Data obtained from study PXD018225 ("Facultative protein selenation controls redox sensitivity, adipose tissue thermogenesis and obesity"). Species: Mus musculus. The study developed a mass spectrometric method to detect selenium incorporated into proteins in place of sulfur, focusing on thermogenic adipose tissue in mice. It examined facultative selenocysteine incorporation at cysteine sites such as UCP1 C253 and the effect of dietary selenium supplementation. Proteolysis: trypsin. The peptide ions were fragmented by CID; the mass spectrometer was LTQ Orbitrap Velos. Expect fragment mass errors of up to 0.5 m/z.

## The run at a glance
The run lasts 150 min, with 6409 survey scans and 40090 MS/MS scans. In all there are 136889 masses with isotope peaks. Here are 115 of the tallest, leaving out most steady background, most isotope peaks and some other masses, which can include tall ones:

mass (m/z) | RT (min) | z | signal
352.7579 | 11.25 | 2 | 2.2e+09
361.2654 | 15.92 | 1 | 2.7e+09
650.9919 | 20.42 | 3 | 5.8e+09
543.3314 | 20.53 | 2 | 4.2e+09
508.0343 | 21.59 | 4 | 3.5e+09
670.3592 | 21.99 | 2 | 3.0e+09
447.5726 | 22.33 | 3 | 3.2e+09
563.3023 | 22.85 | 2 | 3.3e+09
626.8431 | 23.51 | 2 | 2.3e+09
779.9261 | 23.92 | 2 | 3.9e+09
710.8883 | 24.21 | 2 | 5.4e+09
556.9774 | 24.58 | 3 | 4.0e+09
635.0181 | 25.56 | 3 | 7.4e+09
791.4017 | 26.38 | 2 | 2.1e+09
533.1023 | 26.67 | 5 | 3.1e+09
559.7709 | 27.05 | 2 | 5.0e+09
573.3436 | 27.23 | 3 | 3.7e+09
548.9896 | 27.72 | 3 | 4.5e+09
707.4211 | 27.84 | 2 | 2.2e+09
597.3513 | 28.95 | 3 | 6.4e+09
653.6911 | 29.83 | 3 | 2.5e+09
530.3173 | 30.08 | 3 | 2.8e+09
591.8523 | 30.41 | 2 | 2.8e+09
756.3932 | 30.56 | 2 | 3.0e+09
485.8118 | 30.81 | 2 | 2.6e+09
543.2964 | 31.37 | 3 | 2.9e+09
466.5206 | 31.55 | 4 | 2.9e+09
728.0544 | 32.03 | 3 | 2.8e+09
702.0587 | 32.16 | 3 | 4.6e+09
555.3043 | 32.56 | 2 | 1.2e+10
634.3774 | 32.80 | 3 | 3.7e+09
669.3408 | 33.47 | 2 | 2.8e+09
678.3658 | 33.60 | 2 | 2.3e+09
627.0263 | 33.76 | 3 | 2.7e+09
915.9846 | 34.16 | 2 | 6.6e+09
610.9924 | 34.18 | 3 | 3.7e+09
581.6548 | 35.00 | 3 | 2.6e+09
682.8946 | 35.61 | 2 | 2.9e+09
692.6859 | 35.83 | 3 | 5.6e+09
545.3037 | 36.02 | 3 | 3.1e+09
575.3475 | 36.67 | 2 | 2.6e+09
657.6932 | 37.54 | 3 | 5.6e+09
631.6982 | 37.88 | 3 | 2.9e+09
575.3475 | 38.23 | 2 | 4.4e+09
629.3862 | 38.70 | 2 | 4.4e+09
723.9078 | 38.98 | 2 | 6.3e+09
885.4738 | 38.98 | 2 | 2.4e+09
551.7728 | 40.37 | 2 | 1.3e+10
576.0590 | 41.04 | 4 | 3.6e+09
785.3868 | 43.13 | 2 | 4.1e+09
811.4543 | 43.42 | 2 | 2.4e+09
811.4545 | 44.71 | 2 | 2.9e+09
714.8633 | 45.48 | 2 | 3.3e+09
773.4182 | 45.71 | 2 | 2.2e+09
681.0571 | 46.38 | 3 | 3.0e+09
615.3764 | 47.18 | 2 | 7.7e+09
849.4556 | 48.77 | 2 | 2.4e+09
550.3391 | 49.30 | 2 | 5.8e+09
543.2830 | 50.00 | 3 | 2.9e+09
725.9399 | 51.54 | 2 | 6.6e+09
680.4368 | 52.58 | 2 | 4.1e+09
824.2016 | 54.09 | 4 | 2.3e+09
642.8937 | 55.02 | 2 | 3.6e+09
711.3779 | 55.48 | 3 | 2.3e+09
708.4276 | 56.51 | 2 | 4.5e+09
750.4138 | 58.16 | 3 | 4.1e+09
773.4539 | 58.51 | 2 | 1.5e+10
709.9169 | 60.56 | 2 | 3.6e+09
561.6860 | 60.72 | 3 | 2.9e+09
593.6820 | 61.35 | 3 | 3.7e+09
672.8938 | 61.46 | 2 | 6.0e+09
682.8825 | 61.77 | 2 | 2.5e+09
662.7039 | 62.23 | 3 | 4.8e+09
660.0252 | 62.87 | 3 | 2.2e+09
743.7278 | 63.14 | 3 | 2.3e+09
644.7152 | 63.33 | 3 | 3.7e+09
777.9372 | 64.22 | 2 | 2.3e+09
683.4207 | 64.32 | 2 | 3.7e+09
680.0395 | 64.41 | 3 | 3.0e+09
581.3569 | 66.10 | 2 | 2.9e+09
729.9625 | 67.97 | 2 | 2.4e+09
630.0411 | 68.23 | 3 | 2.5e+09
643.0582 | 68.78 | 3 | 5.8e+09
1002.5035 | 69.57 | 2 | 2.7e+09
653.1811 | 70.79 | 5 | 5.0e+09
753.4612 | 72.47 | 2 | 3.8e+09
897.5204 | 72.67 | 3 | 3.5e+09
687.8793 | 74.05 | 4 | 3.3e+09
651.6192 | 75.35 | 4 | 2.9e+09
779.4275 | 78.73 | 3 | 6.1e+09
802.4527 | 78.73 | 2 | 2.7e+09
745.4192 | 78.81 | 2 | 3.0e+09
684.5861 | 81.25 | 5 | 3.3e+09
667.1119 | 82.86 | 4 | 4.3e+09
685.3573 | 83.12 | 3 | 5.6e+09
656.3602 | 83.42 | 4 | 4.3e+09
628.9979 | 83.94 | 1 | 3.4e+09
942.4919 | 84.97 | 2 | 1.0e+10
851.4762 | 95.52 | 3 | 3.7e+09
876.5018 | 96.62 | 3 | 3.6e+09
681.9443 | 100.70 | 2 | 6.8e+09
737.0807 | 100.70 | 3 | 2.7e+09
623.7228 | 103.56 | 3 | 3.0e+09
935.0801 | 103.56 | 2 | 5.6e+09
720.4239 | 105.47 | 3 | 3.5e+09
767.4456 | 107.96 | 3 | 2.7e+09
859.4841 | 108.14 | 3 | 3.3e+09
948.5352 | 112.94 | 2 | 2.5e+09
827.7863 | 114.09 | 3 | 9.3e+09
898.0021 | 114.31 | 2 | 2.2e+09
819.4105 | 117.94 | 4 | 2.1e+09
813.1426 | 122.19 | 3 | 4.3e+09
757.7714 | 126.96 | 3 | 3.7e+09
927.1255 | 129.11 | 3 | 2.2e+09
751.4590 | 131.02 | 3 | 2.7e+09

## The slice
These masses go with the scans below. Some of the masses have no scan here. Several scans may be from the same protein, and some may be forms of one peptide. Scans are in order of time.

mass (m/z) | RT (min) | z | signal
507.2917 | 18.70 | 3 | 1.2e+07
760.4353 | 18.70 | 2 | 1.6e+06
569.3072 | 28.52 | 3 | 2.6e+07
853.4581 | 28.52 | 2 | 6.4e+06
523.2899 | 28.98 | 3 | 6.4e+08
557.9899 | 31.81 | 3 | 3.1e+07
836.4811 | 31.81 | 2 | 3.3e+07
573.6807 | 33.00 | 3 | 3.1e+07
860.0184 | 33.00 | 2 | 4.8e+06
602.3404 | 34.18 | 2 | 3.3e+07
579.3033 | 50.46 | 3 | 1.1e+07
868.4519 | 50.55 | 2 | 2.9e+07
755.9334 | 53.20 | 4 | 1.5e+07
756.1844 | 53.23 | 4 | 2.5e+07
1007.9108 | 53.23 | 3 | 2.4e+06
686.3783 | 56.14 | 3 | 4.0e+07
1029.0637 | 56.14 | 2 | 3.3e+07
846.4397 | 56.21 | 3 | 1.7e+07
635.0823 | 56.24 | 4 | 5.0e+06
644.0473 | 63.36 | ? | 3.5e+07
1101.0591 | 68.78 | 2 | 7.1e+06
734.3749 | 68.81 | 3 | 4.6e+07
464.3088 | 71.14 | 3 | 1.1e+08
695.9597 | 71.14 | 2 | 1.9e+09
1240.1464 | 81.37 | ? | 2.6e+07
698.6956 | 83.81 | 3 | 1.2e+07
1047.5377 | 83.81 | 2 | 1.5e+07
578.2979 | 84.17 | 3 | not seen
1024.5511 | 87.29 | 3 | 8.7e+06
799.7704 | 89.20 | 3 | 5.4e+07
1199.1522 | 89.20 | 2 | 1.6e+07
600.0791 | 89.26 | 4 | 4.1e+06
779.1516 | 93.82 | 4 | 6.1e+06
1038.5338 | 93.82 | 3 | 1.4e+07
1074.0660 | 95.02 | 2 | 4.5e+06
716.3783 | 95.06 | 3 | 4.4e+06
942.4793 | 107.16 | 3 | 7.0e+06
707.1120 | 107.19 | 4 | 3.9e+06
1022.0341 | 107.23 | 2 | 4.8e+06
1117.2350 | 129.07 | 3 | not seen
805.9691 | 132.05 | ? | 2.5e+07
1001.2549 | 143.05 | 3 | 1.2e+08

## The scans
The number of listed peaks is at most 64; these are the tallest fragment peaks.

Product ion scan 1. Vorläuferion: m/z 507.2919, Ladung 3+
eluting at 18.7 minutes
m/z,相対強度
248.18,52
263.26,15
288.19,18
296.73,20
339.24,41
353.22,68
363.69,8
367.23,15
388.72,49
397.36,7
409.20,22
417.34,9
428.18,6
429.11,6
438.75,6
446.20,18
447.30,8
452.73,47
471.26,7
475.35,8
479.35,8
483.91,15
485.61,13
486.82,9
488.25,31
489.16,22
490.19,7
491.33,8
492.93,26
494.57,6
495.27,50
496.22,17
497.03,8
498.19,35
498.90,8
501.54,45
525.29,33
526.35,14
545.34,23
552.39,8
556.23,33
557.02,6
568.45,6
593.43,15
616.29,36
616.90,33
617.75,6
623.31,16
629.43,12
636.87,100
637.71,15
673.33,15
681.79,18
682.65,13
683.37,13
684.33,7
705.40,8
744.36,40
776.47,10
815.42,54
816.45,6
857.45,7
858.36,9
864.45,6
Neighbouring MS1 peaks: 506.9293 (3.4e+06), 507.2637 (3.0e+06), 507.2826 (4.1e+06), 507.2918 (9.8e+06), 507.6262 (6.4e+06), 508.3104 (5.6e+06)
Assignments: 288.19: y2; 417.34: y3; 545.34: y4; 616.29: y5; 744.36: y6; 815.42: y7; 367.23: b1; 495.27: b2; 248.18: b2(2+); 296.73: b3(2+); 705.40: b4; 353.22: b4(2+); 776.47: b5; 388.72: b5(2+); 452.73: b6(2+); 488.25: b7(2+); 552.39: b8(2+); 616.90: b9(2+); 673.33: b10(2+); 363.69: y6-H2O(2+); 568.45: y10-H2O(2+); 479.35: b7-H2O(2+); 339.24: a1; 501.54: precursor-H2O(3+); 496.22: b2 iso1; 816.45: y7 iso1
Sequence: [TMT6plex]-HQPLAQAQELR, 99%
From: Reduced folate transporter (Slc19a1, P41438)

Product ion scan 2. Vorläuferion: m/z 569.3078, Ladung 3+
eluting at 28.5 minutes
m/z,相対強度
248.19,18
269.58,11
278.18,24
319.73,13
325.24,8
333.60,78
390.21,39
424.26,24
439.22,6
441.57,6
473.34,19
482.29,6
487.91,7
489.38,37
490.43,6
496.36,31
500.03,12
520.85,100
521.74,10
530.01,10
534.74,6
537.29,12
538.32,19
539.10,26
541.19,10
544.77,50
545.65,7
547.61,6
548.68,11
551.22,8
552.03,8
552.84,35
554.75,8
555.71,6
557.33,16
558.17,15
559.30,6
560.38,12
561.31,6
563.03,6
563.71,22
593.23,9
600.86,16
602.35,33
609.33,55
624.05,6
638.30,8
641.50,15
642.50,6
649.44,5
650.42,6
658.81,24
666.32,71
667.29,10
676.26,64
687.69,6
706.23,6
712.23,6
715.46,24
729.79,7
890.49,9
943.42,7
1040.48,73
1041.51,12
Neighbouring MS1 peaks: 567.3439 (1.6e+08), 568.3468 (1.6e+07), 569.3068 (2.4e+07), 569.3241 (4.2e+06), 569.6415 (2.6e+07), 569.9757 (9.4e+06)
Assignments: 390.21: y4; 489.38: y5; 602.35: y6; 715.46: y7; 943.42: y8; 1040.48: y9; 520.85: y9(2+); 424.26: b2; 538.32: b3; 269.58: b3(2+); 666.32: b4; 333.60: b4(2+); 496.36: b6(2+); 552.84: b7(2+); 609.33: b8(2+); 658.81: b9(2+); 490.43: y5 iso1; 667.29: b4 iso1; 1041.51: y9 iso1
Sequence: [TMT6plex]-GHNQPC[Nethylmaleimide]LLVGTGR, 99%
From: Multifunctional protein CAD (Cad, B2RQC6)

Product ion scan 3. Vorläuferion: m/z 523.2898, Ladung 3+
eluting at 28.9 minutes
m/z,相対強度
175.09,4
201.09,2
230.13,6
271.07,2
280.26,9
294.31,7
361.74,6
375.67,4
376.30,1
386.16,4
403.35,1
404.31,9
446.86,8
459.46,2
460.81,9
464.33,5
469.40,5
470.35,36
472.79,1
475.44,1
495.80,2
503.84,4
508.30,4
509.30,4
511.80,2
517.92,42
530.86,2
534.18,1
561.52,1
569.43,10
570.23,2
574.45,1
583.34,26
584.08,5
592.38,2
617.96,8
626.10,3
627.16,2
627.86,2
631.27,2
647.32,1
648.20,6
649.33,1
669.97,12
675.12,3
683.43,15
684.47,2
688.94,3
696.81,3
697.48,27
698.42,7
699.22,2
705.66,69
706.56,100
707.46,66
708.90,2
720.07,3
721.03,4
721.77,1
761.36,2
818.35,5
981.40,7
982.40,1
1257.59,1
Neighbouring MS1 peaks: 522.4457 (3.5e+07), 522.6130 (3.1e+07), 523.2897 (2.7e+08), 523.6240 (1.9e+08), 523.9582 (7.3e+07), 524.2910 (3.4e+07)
Assignments: 175.09: y1; 648.20: y4; 761.36: y5; 818.35: y6; 981.40: y7; 294.31: b1(2+); 375.67: b2(2+); 404.31: b3(2+); 460.81: b4(2+); 517.92: b5(2+); 583.34: b6(2+); 697.48: b7(2+); 386.16: y2-NH3; 649.33: y4 iso1; 982.40: y7 iso1
Sequence: [TMT6plex]-K[TMT6plex]YGLNMC[Nethylmaleimide]R, 99%
From: Small ribosomal subunit protein uS14 (Rps29, P62274)

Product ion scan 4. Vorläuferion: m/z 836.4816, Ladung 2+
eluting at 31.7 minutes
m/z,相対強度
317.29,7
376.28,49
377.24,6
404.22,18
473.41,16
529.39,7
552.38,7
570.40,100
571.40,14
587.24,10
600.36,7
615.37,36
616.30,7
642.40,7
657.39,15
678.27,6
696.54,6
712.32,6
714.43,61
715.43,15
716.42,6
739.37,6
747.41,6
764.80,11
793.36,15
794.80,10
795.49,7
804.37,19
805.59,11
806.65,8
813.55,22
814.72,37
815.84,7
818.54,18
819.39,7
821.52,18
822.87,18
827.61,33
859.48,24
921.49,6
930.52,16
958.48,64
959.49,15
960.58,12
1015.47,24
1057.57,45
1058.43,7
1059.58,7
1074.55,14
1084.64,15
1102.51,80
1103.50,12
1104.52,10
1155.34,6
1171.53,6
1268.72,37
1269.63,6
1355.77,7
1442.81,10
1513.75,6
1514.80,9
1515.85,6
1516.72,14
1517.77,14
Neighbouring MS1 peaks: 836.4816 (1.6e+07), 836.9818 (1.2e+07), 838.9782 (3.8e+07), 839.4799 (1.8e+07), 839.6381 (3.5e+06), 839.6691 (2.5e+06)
Assignments: 473.41: y2; 570.40: y3; 657.39: y4; 714.43: y5; 813.55: y6; 960.58: y7; 1057.57: y8; 529.39: y8(2+); 1268.72: y10; 1355.77: y11; 317.29: b1; 404.22: b2; 615.37: b4; 712.32: b5; 859.48: b6; 958.48: b7; 1015.47: b8; 1102.51: b9; 552.38: y3-H2O; 696.54: y5-H2O; 795.49: y6-H2O; 1084.64: b9-H2O; 587.24: a4; 930.52: a7; 1074.55: a9; 376.28: y1 or a2; 827.61: precursor-H2O(2+); 571.40: y3 iso1; 616.30: b4 iso1; 715.43: y5 iso1; 959.49: b7 iso1; 1058.43: y8 iso1; 1103.50: b9 iso1; 1269.63: y10 iso1
Sequence: [TMT6plex]-SSPNPFVGSPPK[TMT6plex], 99%
From: Disabled homolog 2 (Dab2, P98078)

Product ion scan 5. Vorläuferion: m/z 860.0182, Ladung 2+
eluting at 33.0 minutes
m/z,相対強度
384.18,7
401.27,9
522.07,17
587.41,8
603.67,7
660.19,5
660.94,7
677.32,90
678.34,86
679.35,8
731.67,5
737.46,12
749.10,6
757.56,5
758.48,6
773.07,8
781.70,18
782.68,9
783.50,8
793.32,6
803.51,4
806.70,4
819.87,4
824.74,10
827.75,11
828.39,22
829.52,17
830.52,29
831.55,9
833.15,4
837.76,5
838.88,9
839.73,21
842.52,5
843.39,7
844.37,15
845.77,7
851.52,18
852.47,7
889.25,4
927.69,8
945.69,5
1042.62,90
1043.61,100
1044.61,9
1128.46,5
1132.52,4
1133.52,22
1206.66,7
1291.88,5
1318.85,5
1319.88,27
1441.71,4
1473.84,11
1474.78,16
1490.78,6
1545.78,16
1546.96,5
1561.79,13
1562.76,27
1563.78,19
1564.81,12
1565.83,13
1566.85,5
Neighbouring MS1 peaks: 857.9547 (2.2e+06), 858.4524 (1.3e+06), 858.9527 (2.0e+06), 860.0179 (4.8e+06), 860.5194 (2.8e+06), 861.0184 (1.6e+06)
Assignments: 401.27: y3; 677.32: y5; 1132.52: y10; 587.41: b1; 757.56: b3; 828.39: b4; 927.69: b5; 1042.62: b6; 522.07: b6(2+); 1318.85: b8; 773.07: b10(2+); 384.18: y3-NH3
Sequence: [TMT6plex]-K[TMT6plex]GIAVDYLPER, 99%
From: Prolyl 4-hydroxylase subunit alpha-1 (P4ha1, Q60715)

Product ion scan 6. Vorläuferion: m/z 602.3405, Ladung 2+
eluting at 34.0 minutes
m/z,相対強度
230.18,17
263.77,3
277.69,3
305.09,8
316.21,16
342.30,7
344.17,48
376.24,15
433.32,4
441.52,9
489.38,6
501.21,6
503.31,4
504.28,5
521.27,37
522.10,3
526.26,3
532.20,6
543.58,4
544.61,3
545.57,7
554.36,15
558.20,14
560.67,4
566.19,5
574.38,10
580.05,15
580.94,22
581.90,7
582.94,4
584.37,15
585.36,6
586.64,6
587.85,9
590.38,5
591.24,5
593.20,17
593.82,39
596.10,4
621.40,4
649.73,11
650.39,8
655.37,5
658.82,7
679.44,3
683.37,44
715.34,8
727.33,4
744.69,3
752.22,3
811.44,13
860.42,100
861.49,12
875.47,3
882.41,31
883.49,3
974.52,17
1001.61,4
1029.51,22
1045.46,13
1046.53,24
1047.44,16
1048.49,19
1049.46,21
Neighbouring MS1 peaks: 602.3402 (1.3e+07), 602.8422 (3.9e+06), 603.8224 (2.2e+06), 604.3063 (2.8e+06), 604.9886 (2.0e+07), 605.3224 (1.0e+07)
Assignments: 521.27: y4; 650.39: y5; 860.42: y7; 344.17: b1; 554.36: b3; 683.37: b4; 811.44: b5; 882.41: b6; 1029.51: b7; 305.09: y2-NH3; 376.24: y3-NH3; 504.28: y4-NH3; 316.21: a1; 526.26: a3; 655.37: a4; 1001.61: a7; 593.20: precursor-H2O(2+); 522.10: y4 iso1; 861.49: y7 iso1; 883.49: b6 iso1
Sequence: [TMT6plex]-NPLEQAFR, 99%
From: Fatty acyl-CoA reductase 1 (Far1, Q922J9)

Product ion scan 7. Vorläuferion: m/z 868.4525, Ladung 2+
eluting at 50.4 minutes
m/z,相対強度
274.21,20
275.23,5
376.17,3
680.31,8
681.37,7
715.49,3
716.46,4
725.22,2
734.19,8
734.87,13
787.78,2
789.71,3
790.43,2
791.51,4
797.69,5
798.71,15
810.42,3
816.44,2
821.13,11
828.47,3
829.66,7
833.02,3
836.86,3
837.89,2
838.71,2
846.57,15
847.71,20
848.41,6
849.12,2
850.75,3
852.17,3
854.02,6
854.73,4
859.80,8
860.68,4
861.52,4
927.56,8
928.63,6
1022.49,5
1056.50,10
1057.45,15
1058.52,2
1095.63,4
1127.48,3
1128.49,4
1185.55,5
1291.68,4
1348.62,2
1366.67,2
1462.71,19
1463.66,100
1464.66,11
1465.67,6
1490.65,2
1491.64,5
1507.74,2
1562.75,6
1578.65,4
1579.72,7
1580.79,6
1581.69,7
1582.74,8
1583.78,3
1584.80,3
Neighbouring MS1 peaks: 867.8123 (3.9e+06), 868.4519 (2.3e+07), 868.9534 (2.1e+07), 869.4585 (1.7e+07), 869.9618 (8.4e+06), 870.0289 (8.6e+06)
Assignments: 274.21: y2; 680.31: y6; 1507.74: y11; 715.49: b3; 828.47: b4; 927.56: b5; 1056.50: b6; 1127.48: b7; 1462.71: b10; 810.42: b4-H2O
Sequence: C[Nethylmaleimide]K[TMT6plex]ELVEAGYDVR, 85%
From: Palmitoyltransferase ZDHHC13 (Zdhhc13, Q9CWU2)

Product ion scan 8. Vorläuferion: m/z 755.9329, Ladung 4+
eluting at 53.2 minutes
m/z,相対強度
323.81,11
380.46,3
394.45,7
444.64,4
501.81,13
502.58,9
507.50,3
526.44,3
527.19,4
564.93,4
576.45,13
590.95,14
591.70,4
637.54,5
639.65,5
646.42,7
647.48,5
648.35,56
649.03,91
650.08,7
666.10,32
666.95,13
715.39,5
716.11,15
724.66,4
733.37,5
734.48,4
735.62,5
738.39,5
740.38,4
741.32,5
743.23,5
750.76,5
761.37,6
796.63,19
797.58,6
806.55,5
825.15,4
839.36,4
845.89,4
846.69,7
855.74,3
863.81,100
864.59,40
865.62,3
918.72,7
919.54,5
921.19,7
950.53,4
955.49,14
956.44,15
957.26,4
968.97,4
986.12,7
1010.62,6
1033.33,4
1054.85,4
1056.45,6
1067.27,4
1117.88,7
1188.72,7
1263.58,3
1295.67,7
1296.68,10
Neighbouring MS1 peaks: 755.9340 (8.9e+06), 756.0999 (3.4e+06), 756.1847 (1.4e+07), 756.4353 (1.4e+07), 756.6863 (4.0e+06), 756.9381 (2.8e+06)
Assignments: 646.42: y3; 323.81: y3(2+); 761.37: y4; 666.10: y11(2+); 715.39: y12(2+); 863.81: y15(2+); 576.45: y15(3+); 921.19: y16(2+); 1067.27: y18(2+); 590.95: b6(2+); 1295.67: b7; 648.35: b7(2+); 796.63: b10(2+)
Sequence: [TMT6plex]-K[TMT6plex]TVTYEDPQAVGGLASALDNRK[TMT6plex], 99%
From: TOM1-like protein 2 (Tom1l2, Q5SRX1)

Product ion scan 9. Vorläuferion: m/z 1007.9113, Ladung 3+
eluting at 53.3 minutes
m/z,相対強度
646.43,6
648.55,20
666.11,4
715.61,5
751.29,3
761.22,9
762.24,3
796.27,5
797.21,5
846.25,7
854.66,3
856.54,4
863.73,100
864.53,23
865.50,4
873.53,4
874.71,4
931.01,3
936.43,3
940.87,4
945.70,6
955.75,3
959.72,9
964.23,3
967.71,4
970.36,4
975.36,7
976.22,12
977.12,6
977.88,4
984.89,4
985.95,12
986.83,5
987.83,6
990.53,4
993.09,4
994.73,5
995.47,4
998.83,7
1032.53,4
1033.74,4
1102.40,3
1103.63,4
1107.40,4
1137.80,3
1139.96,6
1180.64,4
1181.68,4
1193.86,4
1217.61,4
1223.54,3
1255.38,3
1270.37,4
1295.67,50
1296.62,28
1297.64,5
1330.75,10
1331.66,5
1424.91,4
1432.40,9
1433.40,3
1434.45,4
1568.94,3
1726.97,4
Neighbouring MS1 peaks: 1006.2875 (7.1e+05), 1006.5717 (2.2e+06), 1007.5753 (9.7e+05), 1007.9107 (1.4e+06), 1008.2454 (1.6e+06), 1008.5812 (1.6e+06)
Assignments: 646.43: y3; 945.70: y6; 1032.53: y7; 1103.63: y8; 1330.75: y11; 666.11: y11(2+); 715.61: y12(2+); 863.73: y15(2+); 1217.61: y21(2+); 1180.64: b6; 1295.67: b7; 648.55: b7(2+); 761.22: b9(2+); 959.72: b14(2+); 856.54: y5-H2O; 985.95: y17(2+) or b15-H2O(2+); 1296.62: b7 iso1; 1331.66: y11 iso1
Sequence: [TMT6plex]-K[TMT6plex]TVTYEDPQAVGGLASALDNRK[TMT6plex] isolated at M+1, 98%
From: TOM1-like protein 2 (Tom1l2, Q5SRX1)

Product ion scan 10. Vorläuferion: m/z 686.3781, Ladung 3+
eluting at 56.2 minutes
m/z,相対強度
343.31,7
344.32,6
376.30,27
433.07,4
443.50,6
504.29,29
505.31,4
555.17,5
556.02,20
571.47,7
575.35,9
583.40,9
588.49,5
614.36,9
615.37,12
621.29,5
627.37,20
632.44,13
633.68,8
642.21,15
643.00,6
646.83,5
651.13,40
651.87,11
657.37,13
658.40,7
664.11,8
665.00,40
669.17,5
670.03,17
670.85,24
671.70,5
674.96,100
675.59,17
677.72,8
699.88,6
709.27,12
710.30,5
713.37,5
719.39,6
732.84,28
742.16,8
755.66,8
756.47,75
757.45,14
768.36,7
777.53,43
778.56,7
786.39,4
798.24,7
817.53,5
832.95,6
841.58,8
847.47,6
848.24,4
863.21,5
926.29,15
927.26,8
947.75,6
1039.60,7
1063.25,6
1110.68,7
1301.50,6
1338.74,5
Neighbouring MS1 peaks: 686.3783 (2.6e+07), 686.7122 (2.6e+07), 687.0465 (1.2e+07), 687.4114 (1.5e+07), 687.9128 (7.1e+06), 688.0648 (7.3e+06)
Assignments: 376.30: y1; 504.29: y2; 575.35: y3; 632.44: y4; 719.39: y5; 1301.50: y10; 651.13: y10(2+); 657.37: b5; 756.47: b6; 1039.60: b9; 1110.68: b10; 556.02: b10(2+); 1338.74: b11; 670.03: b11(2+); 713.37: b12(2+); 777.53: b14(2+); 841.58: b15(2+); 614.36: y4-H2O; 615.37: y4-NH3; 732.84: b13-H2O(2+); 768.36: b14-H2O(2+); 505.31: y2 iso1; 658.40: b5 iso1; 757.45: b6 iso1
Sequence: [TMT6plex]-VGLSAVPADAC[Nethylmaleimide]SGAQK[TMT6plex], 99%
From: N-acylneuraminate cytidylyltransferase (Cmas, Q99KK2)

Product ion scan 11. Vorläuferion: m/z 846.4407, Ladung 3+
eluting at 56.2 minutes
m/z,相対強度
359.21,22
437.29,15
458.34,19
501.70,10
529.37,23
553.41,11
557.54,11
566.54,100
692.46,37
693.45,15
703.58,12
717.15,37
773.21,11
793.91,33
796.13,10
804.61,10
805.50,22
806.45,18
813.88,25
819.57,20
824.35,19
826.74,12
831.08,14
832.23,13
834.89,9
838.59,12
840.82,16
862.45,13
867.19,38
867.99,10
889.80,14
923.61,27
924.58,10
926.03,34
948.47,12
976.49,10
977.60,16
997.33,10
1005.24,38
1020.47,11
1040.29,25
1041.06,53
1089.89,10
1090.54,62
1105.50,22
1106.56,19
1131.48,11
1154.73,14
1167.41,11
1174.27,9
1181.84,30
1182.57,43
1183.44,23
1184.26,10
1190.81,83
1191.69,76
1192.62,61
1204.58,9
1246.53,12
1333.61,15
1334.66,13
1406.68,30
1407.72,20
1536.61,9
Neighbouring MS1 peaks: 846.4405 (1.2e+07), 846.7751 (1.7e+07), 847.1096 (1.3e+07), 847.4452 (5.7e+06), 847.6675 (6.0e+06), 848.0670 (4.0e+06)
Assignments: 437.29: y4(2+); 1131.48: y6; 566.54: y6(2+); 1246.53: y7; 1333.61: y8; 717.15: y9(2+); 838.59: y11(2+); 867.19: y12(2+); 923.61: y13(2+); 1005.24: y14(2+); 1090.54: y16(2+); 359.21: b1; 458.34: b2; 529.37: b3; 692.46: b4; 805.50: b5; 862.45: b6; 976.49: b7; 1105.50: b8; 553.41: b8(2+); 1204.58: b9; 1406.68: b11; 1182.57: b16(2+); 840.82: precursor-H2O(3+); 693.45: b4 iso1; 1106.56: b8 iso1; 1334.66: y8 iso1; 1407.72: b11 iso1
Sequence: [TMT6plex]-EVAYLGNEVSDEEC[Nethylmaleimide]LK[TMT6plex]R, 99%
From: N-acylneuraminate cytidylyltransferase (Cmas, Q99KK2)

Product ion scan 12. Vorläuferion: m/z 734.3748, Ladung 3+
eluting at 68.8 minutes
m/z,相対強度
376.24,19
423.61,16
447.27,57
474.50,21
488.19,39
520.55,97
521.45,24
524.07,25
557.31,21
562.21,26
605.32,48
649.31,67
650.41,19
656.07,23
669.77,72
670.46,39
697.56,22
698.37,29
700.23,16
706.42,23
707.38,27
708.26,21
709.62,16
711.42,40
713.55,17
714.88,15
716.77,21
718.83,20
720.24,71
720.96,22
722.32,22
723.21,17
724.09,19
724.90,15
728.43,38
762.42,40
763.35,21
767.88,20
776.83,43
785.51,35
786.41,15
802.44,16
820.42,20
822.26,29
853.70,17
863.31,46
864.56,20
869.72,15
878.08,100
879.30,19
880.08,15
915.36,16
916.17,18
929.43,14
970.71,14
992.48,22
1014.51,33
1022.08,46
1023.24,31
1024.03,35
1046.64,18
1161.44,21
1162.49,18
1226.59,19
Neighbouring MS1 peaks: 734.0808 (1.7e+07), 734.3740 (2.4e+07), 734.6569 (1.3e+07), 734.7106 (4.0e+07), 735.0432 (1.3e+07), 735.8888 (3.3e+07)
Assignments: 376.24: y3; 447.27: y4; 562.21: y5; 649.31: y6; 762.42: y7; 863.31: y8; 992.48: y9; 1226.59: y11; 1046.64: b7; 524.07: b7(2+); 605.32: b8(2+); 669.77: b9(2+); 720.24: b10(2+); 776.83: b11(2+); 820.42: b12(2+); 878.08: b13(2+); 970.71: b15(2+); 711.42: b10-H2O(2+); 767.88: b11-H2O(2+); 728.43: precursor-H2O(3+); 650.41: y6 iso1; 763.35: y7 iso1
Sequence: [TMT6plex]-FREIAEAYETLSDANSR, 99%
From: DnaJ homolog subfamily B member 9 (Dnajb9, Q9QYI6)

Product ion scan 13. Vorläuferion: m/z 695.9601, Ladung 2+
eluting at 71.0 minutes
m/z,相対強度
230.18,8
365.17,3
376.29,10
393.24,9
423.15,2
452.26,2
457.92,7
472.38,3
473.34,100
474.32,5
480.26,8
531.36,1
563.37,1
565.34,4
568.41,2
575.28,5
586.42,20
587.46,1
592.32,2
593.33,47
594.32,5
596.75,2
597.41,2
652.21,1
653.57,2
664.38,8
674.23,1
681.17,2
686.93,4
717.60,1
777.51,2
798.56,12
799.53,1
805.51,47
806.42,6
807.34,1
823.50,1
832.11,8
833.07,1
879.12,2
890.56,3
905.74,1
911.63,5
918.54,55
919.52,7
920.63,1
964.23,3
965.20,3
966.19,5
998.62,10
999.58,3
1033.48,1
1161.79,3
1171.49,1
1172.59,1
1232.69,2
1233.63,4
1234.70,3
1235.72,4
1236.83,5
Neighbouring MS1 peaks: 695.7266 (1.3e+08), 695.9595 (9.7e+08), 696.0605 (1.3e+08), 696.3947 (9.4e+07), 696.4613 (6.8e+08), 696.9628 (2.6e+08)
Assignments: 376.29: y1; 473.34: y2; 586.42: y3; 798.56: y5; 911.63: y6; 998.62: y7; 393.24: b1; 480.26: b2; 593.33: b3; 805.51: b5; 918.54: b6; 568.41: y3-H2O; 575.28: b3-H2O; 365.17: a1; 452.26: a2; 565.34: a3; 664.38: a4; 890.56: a6; 686.93: precursor-H2O(2+); 474.32: y2 iso1; 587.46: y3 iso1; 594.32: b3 iso1; 799.53: y5 iso1; 806.42: b5 iso1; 919.52: b6 iso1; 999.58: y7 iso1
Sequence: [TMT6plex]-YSLVIIPK[TMT6plex], 99%
From: Mitochondrial pyruvate carrier 2 (Mpc2, Q9D023)

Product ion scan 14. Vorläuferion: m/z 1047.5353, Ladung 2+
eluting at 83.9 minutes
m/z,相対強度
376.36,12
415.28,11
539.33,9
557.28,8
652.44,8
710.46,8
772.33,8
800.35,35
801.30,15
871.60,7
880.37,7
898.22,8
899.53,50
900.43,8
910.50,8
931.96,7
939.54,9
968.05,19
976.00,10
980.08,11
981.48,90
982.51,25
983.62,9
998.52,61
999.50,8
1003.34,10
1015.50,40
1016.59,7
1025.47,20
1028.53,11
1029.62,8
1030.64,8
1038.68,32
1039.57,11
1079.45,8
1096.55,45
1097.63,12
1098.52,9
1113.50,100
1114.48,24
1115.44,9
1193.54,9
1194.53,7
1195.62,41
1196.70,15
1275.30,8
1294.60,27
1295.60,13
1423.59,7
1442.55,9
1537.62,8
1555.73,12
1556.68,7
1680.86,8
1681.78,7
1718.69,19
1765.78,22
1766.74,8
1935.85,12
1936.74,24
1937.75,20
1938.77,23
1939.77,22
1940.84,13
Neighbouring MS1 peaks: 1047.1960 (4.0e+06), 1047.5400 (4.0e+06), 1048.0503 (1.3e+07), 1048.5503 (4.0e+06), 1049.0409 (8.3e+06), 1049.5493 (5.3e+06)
Assignments: 376.36: y1; 539.33: y2; 652.44: y3; 880.37: y4; 981.48: y5; 1096.55: y6; 1195.62: y7; 1294.60: y8; 1423.59: y9; 1765.78: y11; 557.28: b2; 800.35: b4; 899.53: b5; 998.52: b6; 1113.50: b7; 1442.55: b9; 1555.73: b10; 1718.69: b11; 1079.45: y6-NH3; 772.33: a4; 871.60: a5; 1038.68: precursor-H2O(2+); 801.30: b4 iso1; 900.43: b5 iso1; 982.51: y5 iso1; 999.50: b6 iso1; 1097.63: y6 iso1; 1114.48: b7 iso1; 1196.70: y7 iso1; 1295.60: y8 iso1; 1556.68: b10 iso1; 1766.74: y11 iso1
Sequence: [TMT6plex]-VC[Nethylmaleimide]NEVVDTC[Nethylmaleimide]LYK[TMT6plex], 90%
From: Protein phosphatase 1A (Ppm1a, P49443)

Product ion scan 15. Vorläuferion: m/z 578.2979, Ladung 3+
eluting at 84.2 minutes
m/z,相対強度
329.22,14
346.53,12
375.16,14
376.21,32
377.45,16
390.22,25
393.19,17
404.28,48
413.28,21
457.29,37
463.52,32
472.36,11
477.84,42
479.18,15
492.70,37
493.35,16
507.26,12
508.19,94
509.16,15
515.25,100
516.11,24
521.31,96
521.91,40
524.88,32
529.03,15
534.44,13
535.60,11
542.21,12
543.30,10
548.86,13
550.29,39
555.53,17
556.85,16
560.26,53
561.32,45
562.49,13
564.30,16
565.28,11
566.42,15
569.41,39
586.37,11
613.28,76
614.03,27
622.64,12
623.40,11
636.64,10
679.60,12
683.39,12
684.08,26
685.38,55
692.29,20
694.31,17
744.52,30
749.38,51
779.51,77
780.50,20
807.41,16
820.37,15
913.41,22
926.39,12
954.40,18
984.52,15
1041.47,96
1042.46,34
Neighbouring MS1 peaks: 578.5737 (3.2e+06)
Assignments: 393.19: y3; 508.19: y4; 692.29: y6; 346.53: y6(2+); 749.38: y7; 820.37: y8; 524.88: y9(2+); 586.37: b3; 685.38: b4; 913.41: b5; 984.52: b6; 492.70: b6(2+); 1041.47: b7; 521.31: b7(2+); 613.28: b9(2+); 744.52: b11(2+); 375.16: y7(2+) or y3-H2O; 509.16: y4 iso1; 1042.46: b7 iso1
Sequence: [TMT6plex]-WGLVC[Nethylmaleimide]AGLADM[Oxidation]AR, 99%
From: Mitochondrial pyruvate carrier 2 (Mpc2, Q9D023)

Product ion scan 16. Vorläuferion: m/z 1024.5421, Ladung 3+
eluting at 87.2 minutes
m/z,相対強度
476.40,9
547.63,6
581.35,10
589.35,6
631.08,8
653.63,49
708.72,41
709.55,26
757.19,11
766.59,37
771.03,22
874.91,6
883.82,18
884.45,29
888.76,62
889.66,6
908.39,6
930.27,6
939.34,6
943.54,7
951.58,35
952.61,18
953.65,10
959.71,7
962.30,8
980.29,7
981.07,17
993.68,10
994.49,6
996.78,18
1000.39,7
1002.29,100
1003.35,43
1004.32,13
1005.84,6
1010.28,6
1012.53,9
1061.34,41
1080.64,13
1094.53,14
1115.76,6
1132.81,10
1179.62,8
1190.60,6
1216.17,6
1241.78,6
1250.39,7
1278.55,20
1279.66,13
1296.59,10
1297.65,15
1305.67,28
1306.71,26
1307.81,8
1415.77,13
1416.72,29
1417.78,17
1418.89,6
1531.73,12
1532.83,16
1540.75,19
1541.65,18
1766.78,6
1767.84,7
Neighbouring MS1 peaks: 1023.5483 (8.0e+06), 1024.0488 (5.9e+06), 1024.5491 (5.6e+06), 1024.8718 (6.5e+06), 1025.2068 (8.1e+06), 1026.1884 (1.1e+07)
Assignments: 951.58: y9; 476.40: y9(2+); 1080.64: y10; 1305.67: y13; 653.63: y13(2+); 1531.73: y15; 766.59: y15(2+); 888.76: y17(2+); 939.34: y18(2+); 581.35: b3; 908.39: b6; 1094.53: b8; 547.63: b8(2+); 1296.59: b10; 1540.75: b12; 771.03: b12(2+); 1766.78: b14; 883.82: b14(2+); 996.78: b17(2+); 1061.34: b18(2+); 1190.60: y12-H2O; 1278.55: b10-H2O; 874.91: b14-H2O(2+); 952.61: y9 iso1; 1279.66: b10-H2O iso1; 1306.71: y13 iso1; 1541.65: b12 iso1; 1767.84: b14 iso1
Sequence: [TMT6plex]-THLPDDEGTTPFPEPGAEPPLTVGLVR, 90%
From: BLOC-2 complex member HPS6 (Hps6, Q8BLY7)

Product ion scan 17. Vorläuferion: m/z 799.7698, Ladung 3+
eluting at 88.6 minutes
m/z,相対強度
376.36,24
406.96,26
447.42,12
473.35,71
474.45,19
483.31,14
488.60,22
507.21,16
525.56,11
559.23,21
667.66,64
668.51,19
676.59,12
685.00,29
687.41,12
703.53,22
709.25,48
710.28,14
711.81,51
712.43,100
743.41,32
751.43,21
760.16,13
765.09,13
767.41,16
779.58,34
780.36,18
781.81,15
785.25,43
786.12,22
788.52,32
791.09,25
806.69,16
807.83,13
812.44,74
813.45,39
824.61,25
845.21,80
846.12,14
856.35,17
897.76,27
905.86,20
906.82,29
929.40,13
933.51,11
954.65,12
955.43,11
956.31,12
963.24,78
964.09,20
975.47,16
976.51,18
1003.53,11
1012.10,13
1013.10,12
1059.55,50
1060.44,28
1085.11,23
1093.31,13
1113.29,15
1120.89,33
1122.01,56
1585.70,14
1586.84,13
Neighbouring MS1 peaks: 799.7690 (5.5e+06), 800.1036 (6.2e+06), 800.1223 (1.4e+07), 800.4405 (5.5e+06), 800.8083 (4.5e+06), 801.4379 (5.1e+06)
Assignments: 376.36: y1; 473.35: y2; 812.44: y5; 406.96: y5(2+); 975.47: y6; 559.23: b8(2+); 676.59: b10(2+); 711.81: b11(2+); 1585.70: b12; 963.24: b15(2+); 667.66: b10-H2O(2+); 474.45: y2 iso1; 813.45: y5 iso1; 1586.84: b12 iso1
Sequence: [TMT6plex]-GLVEFQDVSFAYPNQPK[TMT6plex], 90%
From: Antigen peptide transporter 1 (Tap1, P21958)

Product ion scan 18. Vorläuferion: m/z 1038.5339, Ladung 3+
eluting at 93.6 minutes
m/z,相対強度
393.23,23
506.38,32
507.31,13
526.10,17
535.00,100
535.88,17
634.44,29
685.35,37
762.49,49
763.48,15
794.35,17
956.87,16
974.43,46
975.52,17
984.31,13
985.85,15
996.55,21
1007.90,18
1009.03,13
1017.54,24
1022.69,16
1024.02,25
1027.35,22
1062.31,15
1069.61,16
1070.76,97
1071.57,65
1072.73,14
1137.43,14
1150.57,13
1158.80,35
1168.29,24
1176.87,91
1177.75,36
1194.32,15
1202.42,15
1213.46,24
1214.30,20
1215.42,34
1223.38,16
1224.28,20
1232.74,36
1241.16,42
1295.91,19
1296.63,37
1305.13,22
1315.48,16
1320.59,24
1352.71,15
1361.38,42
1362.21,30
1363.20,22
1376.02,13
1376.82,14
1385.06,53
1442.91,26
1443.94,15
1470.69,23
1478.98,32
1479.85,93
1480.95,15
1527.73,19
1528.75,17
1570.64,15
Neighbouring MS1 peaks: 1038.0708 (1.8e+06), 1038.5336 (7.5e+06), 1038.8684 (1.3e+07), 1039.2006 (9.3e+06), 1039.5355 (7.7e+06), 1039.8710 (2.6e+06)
Assignments: 685.35: y6; 535.00: y9(2+); 794.35: y14(2+); 1070.76: y18(2+); 1176.87: y20(2+); 1305.13: y22(2+); 1361.38: y23(2+); 393.23: b1; 506.38: b2; 634.44: b3; 762.49: b4; 974.43: b6; 1527.73: b10; 1158.80: b17(2+); 1215.42: b18(2+); 1320.59: b20(2+); 1385.06: b21(2+); 1470.69: b23(2+); 507.31: b2 iso1; 763.48: b4 iso1; 975.52: b6 iso1; 1528.75: b10 iso1
Sequence: [TMT6plex]-YLQQPDC[Nethylmaleimide]LLVGTNMDNRLPLENGR, 99%
From: Glycerol-3-phosphate phosphatase (Pgp, Q8CHP8)

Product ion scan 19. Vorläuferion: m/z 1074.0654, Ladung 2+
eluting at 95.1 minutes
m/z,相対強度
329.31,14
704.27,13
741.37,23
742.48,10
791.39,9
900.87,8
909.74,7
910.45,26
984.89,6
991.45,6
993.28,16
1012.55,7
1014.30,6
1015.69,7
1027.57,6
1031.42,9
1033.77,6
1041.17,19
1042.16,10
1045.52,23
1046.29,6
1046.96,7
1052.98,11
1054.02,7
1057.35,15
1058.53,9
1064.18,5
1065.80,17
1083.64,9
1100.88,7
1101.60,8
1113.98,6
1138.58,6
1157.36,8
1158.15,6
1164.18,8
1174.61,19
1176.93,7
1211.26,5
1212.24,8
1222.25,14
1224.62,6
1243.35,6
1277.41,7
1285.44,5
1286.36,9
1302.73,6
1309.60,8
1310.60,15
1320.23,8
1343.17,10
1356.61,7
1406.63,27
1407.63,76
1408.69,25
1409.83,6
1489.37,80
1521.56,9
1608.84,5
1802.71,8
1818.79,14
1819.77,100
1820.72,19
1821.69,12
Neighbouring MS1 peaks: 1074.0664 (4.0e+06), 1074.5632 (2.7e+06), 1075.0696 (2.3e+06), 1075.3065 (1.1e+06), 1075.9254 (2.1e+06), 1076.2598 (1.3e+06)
Assignments: 791.39: y6; 1083.64: y8; 1309.60: y10; 1406.63: y11; 704.27: y11(2+); 1818.79: y15; 329.31: b1; 741.37: b5; 1356.61: b10; 1802.71: b13; 900.87: y15-H2O(2+); 742.48: b5 iso1
Sequence: [TMT6plex]-VPNSNPPEYEFLWGLR, 90%
From: Melanoma-associated antigen D1 (Maged1, Q9QYH6)

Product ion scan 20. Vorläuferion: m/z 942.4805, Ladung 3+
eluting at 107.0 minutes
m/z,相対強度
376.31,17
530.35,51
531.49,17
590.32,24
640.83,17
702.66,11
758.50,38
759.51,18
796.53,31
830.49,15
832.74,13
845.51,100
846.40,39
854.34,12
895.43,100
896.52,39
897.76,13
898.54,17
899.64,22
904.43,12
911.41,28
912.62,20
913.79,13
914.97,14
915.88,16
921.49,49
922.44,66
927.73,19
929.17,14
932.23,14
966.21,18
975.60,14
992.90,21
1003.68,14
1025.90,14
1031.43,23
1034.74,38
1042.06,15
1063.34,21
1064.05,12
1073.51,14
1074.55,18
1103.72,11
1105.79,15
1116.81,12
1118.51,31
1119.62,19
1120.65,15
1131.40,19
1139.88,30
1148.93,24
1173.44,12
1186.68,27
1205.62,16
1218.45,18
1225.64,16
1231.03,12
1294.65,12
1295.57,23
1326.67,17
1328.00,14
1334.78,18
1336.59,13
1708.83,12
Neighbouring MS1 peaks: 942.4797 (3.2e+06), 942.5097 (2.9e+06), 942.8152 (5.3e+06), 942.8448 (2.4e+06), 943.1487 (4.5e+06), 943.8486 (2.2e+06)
Assignments: 376.31: y1; 530.35: y3; 758.50: y4; 845.51: y5; 1031.43: y7; 1118.51: y8; 966.21: y16(2+); 895.43: b5; 854.34: b13(2+); 1034.74: b17(2+); 1148.93: b18(2+); 1139.88: b18-H2O(2+); 531.49: y3 iso1; 759.51: y4 iso1; 846.40: y5 iso1; 896.52: b5 iso1; 1119.62: y8 iso1
Sequence: [TMT6plex]-ELLFYPPSMEATVSGESC[Nethylmaleimide]PGK[TMT6plex], 99%
From: BOS complex subunit NOMO1 (Nomo1, Q6GQT9)

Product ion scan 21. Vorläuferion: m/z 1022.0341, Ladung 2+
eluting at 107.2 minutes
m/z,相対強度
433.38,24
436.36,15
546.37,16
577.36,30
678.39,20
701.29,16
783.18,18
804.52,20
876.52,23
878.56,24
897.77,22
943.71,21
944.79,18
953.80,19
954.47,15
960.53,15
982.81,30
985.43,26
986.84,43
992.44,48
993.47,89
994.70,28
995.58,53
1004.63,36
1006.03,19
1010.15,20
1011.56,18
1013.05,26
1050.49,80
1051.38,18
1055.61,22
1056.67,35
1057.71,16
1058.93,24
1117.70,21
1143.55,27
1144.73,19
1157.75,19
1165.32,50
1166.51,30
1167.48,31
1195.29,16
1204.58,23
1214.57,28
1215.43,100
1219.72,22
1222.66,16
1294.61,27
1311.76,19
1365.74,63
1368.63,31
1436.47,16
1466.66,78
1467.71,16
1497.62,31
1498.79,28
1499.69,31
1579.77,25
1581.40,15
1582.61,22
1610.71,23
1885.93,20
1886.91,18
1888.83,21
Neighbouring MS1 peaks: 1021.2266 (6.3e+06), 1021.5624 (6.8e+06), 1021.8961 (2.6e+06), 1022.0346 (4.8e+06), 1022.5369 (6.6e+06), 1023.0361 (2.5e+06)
Assignments: 433.38: y2; 546.37: y3; 1050.49: y6; 1294.61: y8; 1365.74: y9; 1466.66: y10; 1579.77: y11; 577.36: b3; 678.39: b4; 878.56: b6; 993.47: b7; 1368.63: b9; 1497.62: b10; 1610.71: b11; 804.52: y5-H2O; 436.36: a2; 1013.05: precursor-H2O(2+); 1051.38: y6 iso1; 1467.71: y10 iso1; 1498.79: b10 iso1
Sequence: [TMT6plex]-SFLTAEDC[Nethylmaleimide]FELGK[TMT6plex], 99%
From: Prolyl 4-hydroxylase subunit alpha-1 (P4ha1, Q60715)

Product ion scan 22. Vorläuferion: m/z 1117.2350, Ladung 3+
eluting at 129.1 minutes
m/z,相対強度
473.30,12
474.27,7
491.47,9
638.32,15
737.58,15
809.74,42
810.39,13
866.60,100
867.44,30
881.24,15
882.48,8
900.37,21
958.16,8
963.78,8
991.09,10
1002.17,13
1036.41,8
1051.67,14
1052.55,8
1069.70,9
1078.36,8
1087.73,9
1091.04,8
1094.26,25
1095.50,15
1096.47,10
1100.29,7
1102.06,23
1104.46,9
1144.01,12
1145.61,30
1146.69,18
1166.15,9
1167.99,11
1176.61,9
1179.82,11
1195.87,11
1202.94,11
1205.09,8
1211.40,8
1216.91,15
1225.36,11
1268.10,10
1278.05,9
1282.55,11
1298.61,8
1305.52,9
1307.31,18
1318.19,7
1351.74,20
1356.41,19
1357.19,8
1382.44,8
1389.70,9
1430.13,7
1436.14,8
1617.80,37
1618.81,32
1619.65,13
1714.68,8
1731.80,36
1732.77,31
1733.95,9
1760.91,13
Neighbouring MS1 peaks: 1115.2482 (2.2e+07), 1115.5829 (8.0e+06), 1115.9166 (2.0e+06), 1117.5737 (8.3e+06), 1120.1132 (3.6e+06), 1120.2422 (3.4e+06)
Assignments: 638.32: y3; 900.37: y5; 1176.61: y7; 1305.52: y8; 1617.80: y11; 1145.61: b9; 1389.70: b11; 810.39: b13(2+); 1087.73: b18(2+); 1307.31: b21(2+); 1430.13: b23(2+); 473.30: y2-H2O; 1036.41: y15-H2O(2+); 1351.74: y21-H2O(2+); 1078.36: b18-H2O(2+); 1146.69: b9 iso1; 1618.81: y11 iso1
Sequence: [TMT6plex]-ATEVTSDLVDEDN[Deamidated]LPSQELYYVFDK[TMT6plex], 60% or [TMT6plex]-ATEVTSDLVDEDNLPSQELYYVFDK[TMT6plex] isolated at M+1, 25%
From: Terminal uridylyltransferase 4 (Tut4, B2RX14)

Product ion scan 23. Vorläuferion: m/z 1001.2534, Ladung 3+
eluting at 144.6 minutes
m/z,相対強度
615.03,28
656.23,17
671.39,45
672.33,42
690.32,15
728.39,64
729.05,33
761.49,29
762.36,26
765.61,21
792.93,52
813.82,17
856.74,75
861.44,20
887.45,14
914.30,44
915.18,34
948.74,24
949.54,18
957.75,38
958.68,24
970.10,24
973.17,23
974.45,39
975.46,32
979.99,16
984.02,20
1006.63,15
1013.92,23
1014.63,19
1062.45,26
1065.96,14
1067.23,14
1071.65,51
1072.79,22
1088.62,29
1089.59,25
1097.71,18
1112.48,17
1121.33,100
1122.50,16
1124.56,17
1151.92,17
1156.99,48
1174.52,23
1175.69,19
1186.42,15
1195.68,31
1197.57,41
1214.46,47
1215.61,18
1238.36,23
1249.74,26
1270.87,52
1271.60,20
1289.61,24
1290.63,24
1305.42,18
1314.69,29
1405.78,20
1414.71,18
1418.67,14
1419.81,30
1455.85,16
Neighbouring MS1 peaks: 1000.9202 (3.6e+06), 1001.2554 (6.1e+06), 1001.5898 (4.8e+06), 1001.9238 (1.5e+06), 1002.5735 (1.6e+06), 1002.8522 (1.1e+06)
Assignments: 690.32: y6; 761.49: y7; 974.45: y9; 1174.52: y11; 1289.61: y12; 1418.67: y13; 887.45: y16(2+); 1151.92: y21(2+); 615.03: b7(2+); 671.39: b8(2+); 728.39: b9(2+); 792.93: b10(2+); 914.30: b12(2+); 1014.63: b14(2+); 1071.65: b15(2+); 1121.33: b16(2+); 1156.99: b17(2+); 1214.46: b18(2+); 1270.87: b19(2+); 1314.69: b20(2+); 1414.71: b22(2+); 1305.42: b20-H2O(2+); 1175.69: y11 iso1; 1290.63: y12 iso1
Sequence: [TMT6plex]-K[TMT6plex]IISLSQLLQ[Deamidated]EDSLNVADLSSLR, 50% or [TMT6plex]-K[TMT6plex]IISLSQLLQEDSLN[Deamidated]VADLSSLR, 20% or [TMT6plex]-K[TMT6plex]IISLSQ[Deamidated]LLQEDSLNVADLSSLR, 15%
From: Proteasome activator complex subunit 2 (Psme2, P97372)

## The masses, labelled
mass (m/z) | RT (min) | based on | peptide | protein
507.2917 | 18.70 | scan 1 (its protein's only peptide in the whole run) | [TMT6plex]-HQPLAQAQELR | Slc19a1 (rests on one peptide)
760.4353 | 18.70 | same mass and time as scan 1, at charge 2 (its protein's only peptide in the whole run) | [TMT6plex]-HQPLAQAQELR | Slc19a1 (rests on one peptide)
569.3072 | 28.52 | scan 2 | [TMT6plex]-GHNQPC[Nethylmaleimide]LLVGTGR | Cad
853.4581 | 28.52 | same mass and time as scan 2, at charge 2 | [TMT6plex]-GHNQPC[Nethylmaleimide]LLVGTGR | Cad
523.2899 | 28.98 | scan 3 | [TMT6plex]-K[TMT6plex]YGLNMC[Nethylmaleimide]R | Rps29
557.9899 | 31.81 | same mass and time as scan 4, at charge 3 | [TMT6plex]-SSPNPFVGSPPK[TMT6plex] | Dab2
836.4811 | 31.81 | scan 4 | [TMT6plex]-SSPNPFVGSPPK[TMT6plex] | Dab2
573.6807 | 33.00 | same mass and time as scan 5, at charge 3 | [TMT6plex]-K[TMT6plex]GIAVDYLPER | P4ha1
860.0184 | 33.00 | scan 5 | [TMT6plex]-K[TMT6plex]GIAVDYLPER | P4ha1
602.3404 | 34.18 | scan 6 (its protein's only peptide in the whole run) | [TMT6plex]-NPLEQAFR | Far1 (rests on one peptide)
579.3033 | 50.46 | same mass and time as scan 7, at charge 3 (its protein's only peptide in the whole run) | C[Nethylmaleimide]K[TMT6plex]ELVEAGYDVR | Zdhhc13 (rests on one peptide)
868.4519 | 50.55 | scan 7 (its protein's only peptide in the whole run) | C[Nethylmaleimide]K[TMT6plex]ELVEAGYDVR | Zdhhc13 (rests on one peptide)
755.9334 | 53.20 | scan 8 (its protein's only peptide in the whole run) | [TMT6plex]-K[TMT6plex]TVTYEDPQAVGGLASALDNRK[TMT6plex] | Tom1l2 (rests on one peptide)
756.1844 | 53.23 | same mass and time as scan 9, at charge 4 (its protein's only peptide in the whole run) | [TMT6plex]-K[TMT6plex]TVTYEDPQAVGGLASALDNRK[TMT6plex] isolated at M+1 | Tom1l2 (rests on one peptide)
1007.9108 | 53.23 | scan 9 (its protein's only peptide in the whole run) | [TMT6plex]-K[TMT6plex]TVTYEDPQAVGGLASALDNRK[TMT6plex] isolated at M+1 | Tom1l2 (rests on one peptide)
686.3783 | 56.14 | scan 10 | [TMT6plex]-VGLSAVPADAC[Nethylmaleimide]SGAQK[TMT6plex] | Cmas
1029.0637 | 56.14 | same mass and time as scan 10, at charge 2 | [TMT6plex]-VGLSAVPADAC[Nethylmaleimide]SGAQK[TMT6plex] | Cmas
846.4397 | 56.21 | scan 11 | [TMT6plex]-EVAYLGNEVSDEEC[Nethylmaleimide]LK[TMT6plex]R | Cmas
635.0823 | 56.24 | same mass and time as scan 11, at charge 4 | [TMT6plex]-EVAYLGNEVSDEEC[Nethylmaleimide]LK[TMT6plex]R | Cmas
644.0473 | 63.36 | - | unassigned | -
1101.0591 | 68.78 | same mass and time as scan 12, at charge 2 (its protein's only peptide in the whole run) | [TMT6plex]-FREIAEAYETLSDANSR | Dnajb9 (rests on one peptide)
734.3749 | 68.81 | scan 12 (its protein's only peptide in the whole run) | [TMT6plex]-FREIAEAYETLSDANSR | Dnajb9 (rests on one peptide)
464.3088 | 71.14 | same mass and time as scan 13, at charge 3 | [TMT6plex]-YSLVIIPK[TMT6plex] | Mpc2
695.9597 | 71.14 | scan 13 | [TMT6plex]-YSLVIIPK[TMT6plex] | Mpc2
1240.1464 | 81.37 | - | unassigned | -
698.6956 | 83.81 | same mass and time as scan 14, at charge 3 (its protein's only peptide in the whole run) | [TMT6plex]-VC[Nethylmaleimide]NEVVDTC[Nethylmaleimide]LYK[TMT6plex] | Ppm1a (rests on one peptide)
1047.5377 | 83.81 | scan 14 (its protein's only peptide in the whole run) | [TMT6plex]-VC[Nethylmaleimide]NEVVDTC[Nethylmaleimide]LYK[TMT6plex] | Ppm1a (rests on one peptide)
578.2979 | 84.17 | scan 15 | [TMT6plex]-WGLVC[Nethylmaleimide]AGLADM[Oxidation]AR | Mpc2
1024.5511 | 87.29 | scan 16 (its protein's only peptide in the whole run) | [TMT6plex]-THLPDDEGTTPFPEPGAEPPLTVGLVR | Hps6 (rests on one peptide)
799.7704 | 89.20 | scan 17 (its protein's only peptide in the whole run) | [TMT6plex]-GLVEFQDVSFAYPNQPK[TMT6plex] | Tap1 (rests on one peptide)
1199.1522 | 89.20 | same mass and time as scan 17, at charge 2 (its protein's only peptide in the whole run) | [TMT6plex]-GLVEFQDVSFAYPNQPK[TMT6plex] | Tap1 (rests on one peptide)
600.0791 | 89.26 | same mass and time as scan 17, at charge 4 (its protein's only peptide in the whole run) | [TMT6plex]-GLVEFQDVSFAYPNQPK[TMT6plex] | Tap1 (rests on one peptide)
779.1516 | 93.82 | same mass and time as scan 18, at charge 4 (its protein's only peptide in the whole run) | [TMT6plex]-YLQQPDC[Nethylmaleimide]LLVGTNMDNRLPLENGR | Pgp (rests on one peptide)
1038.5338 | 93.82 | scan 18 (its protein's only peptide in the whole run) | [TMT6plex]-YLQQPDC[Nethylmaleimide]LLVGTNMDNRLPLENGR | Pgp (rests on one peptide)
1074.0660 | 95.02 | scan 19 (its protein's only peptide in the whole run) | [TMT6plex]-VPNSNPPEYEFLWGLR | Maged1 (rests on one peptide)
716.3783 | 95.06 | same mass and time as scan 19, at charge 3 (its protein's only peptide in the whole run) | [TMT6plex]-VPNSNPPEYEFLWGLR | Maged1 (rests on one peptide)
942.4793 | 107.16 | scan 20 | [TMT6plex]-ELLFYPPSMEATVSGESC[Nethylmaleimide]PGK[TMT6plex] | Nomo1
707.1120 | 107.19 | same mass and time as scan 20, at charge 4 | [TMT6plex]-ELLFYPPSMEATVSGESC[Nethylmaleimide]PGK[TMT6plex] | Nomo1
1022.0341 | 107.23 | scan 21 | [TMT6plex]-SFLTAEDC[Nethylmaleimide]FELGK[TMT6plex] | P4ha1
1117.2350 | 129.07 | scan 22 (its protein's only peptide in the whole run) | [TMT6plex]-ATEVTSDLVDEDN[Deamidated]LPSQELYYVFDK[TMT6plex] (uncertain) | Tut4 (rests on one peptide)
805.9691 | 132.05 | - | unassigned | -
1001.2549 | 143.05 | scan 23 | [TMT6plex]-K[TMT6plex]IISLSQLLQ[Deamidated]EDSLNVADLSSLR (site uncertain) | Psme2

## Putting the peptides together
- Scans 5 and 21: 2 peptides of Prolyl 4-hydroxylase subunit alpha-1 (P4ha1, Q60715). These scans cover residues 160-172 and 276-286 of its 534 residues.
- Scans 10 and 11: 2 peptides of N-acylneuraminate cytidylyltransferase (Cmas, Q99KK2). These scans cover residues 365-397 of its 432 residues.
- Scans 13 and 15: 2 peptides of Mitochondrial pyruvate carrier 2 (Mpc2, Q9D023). These scans cover residues 50-62 and 85-92 of its 127 residues.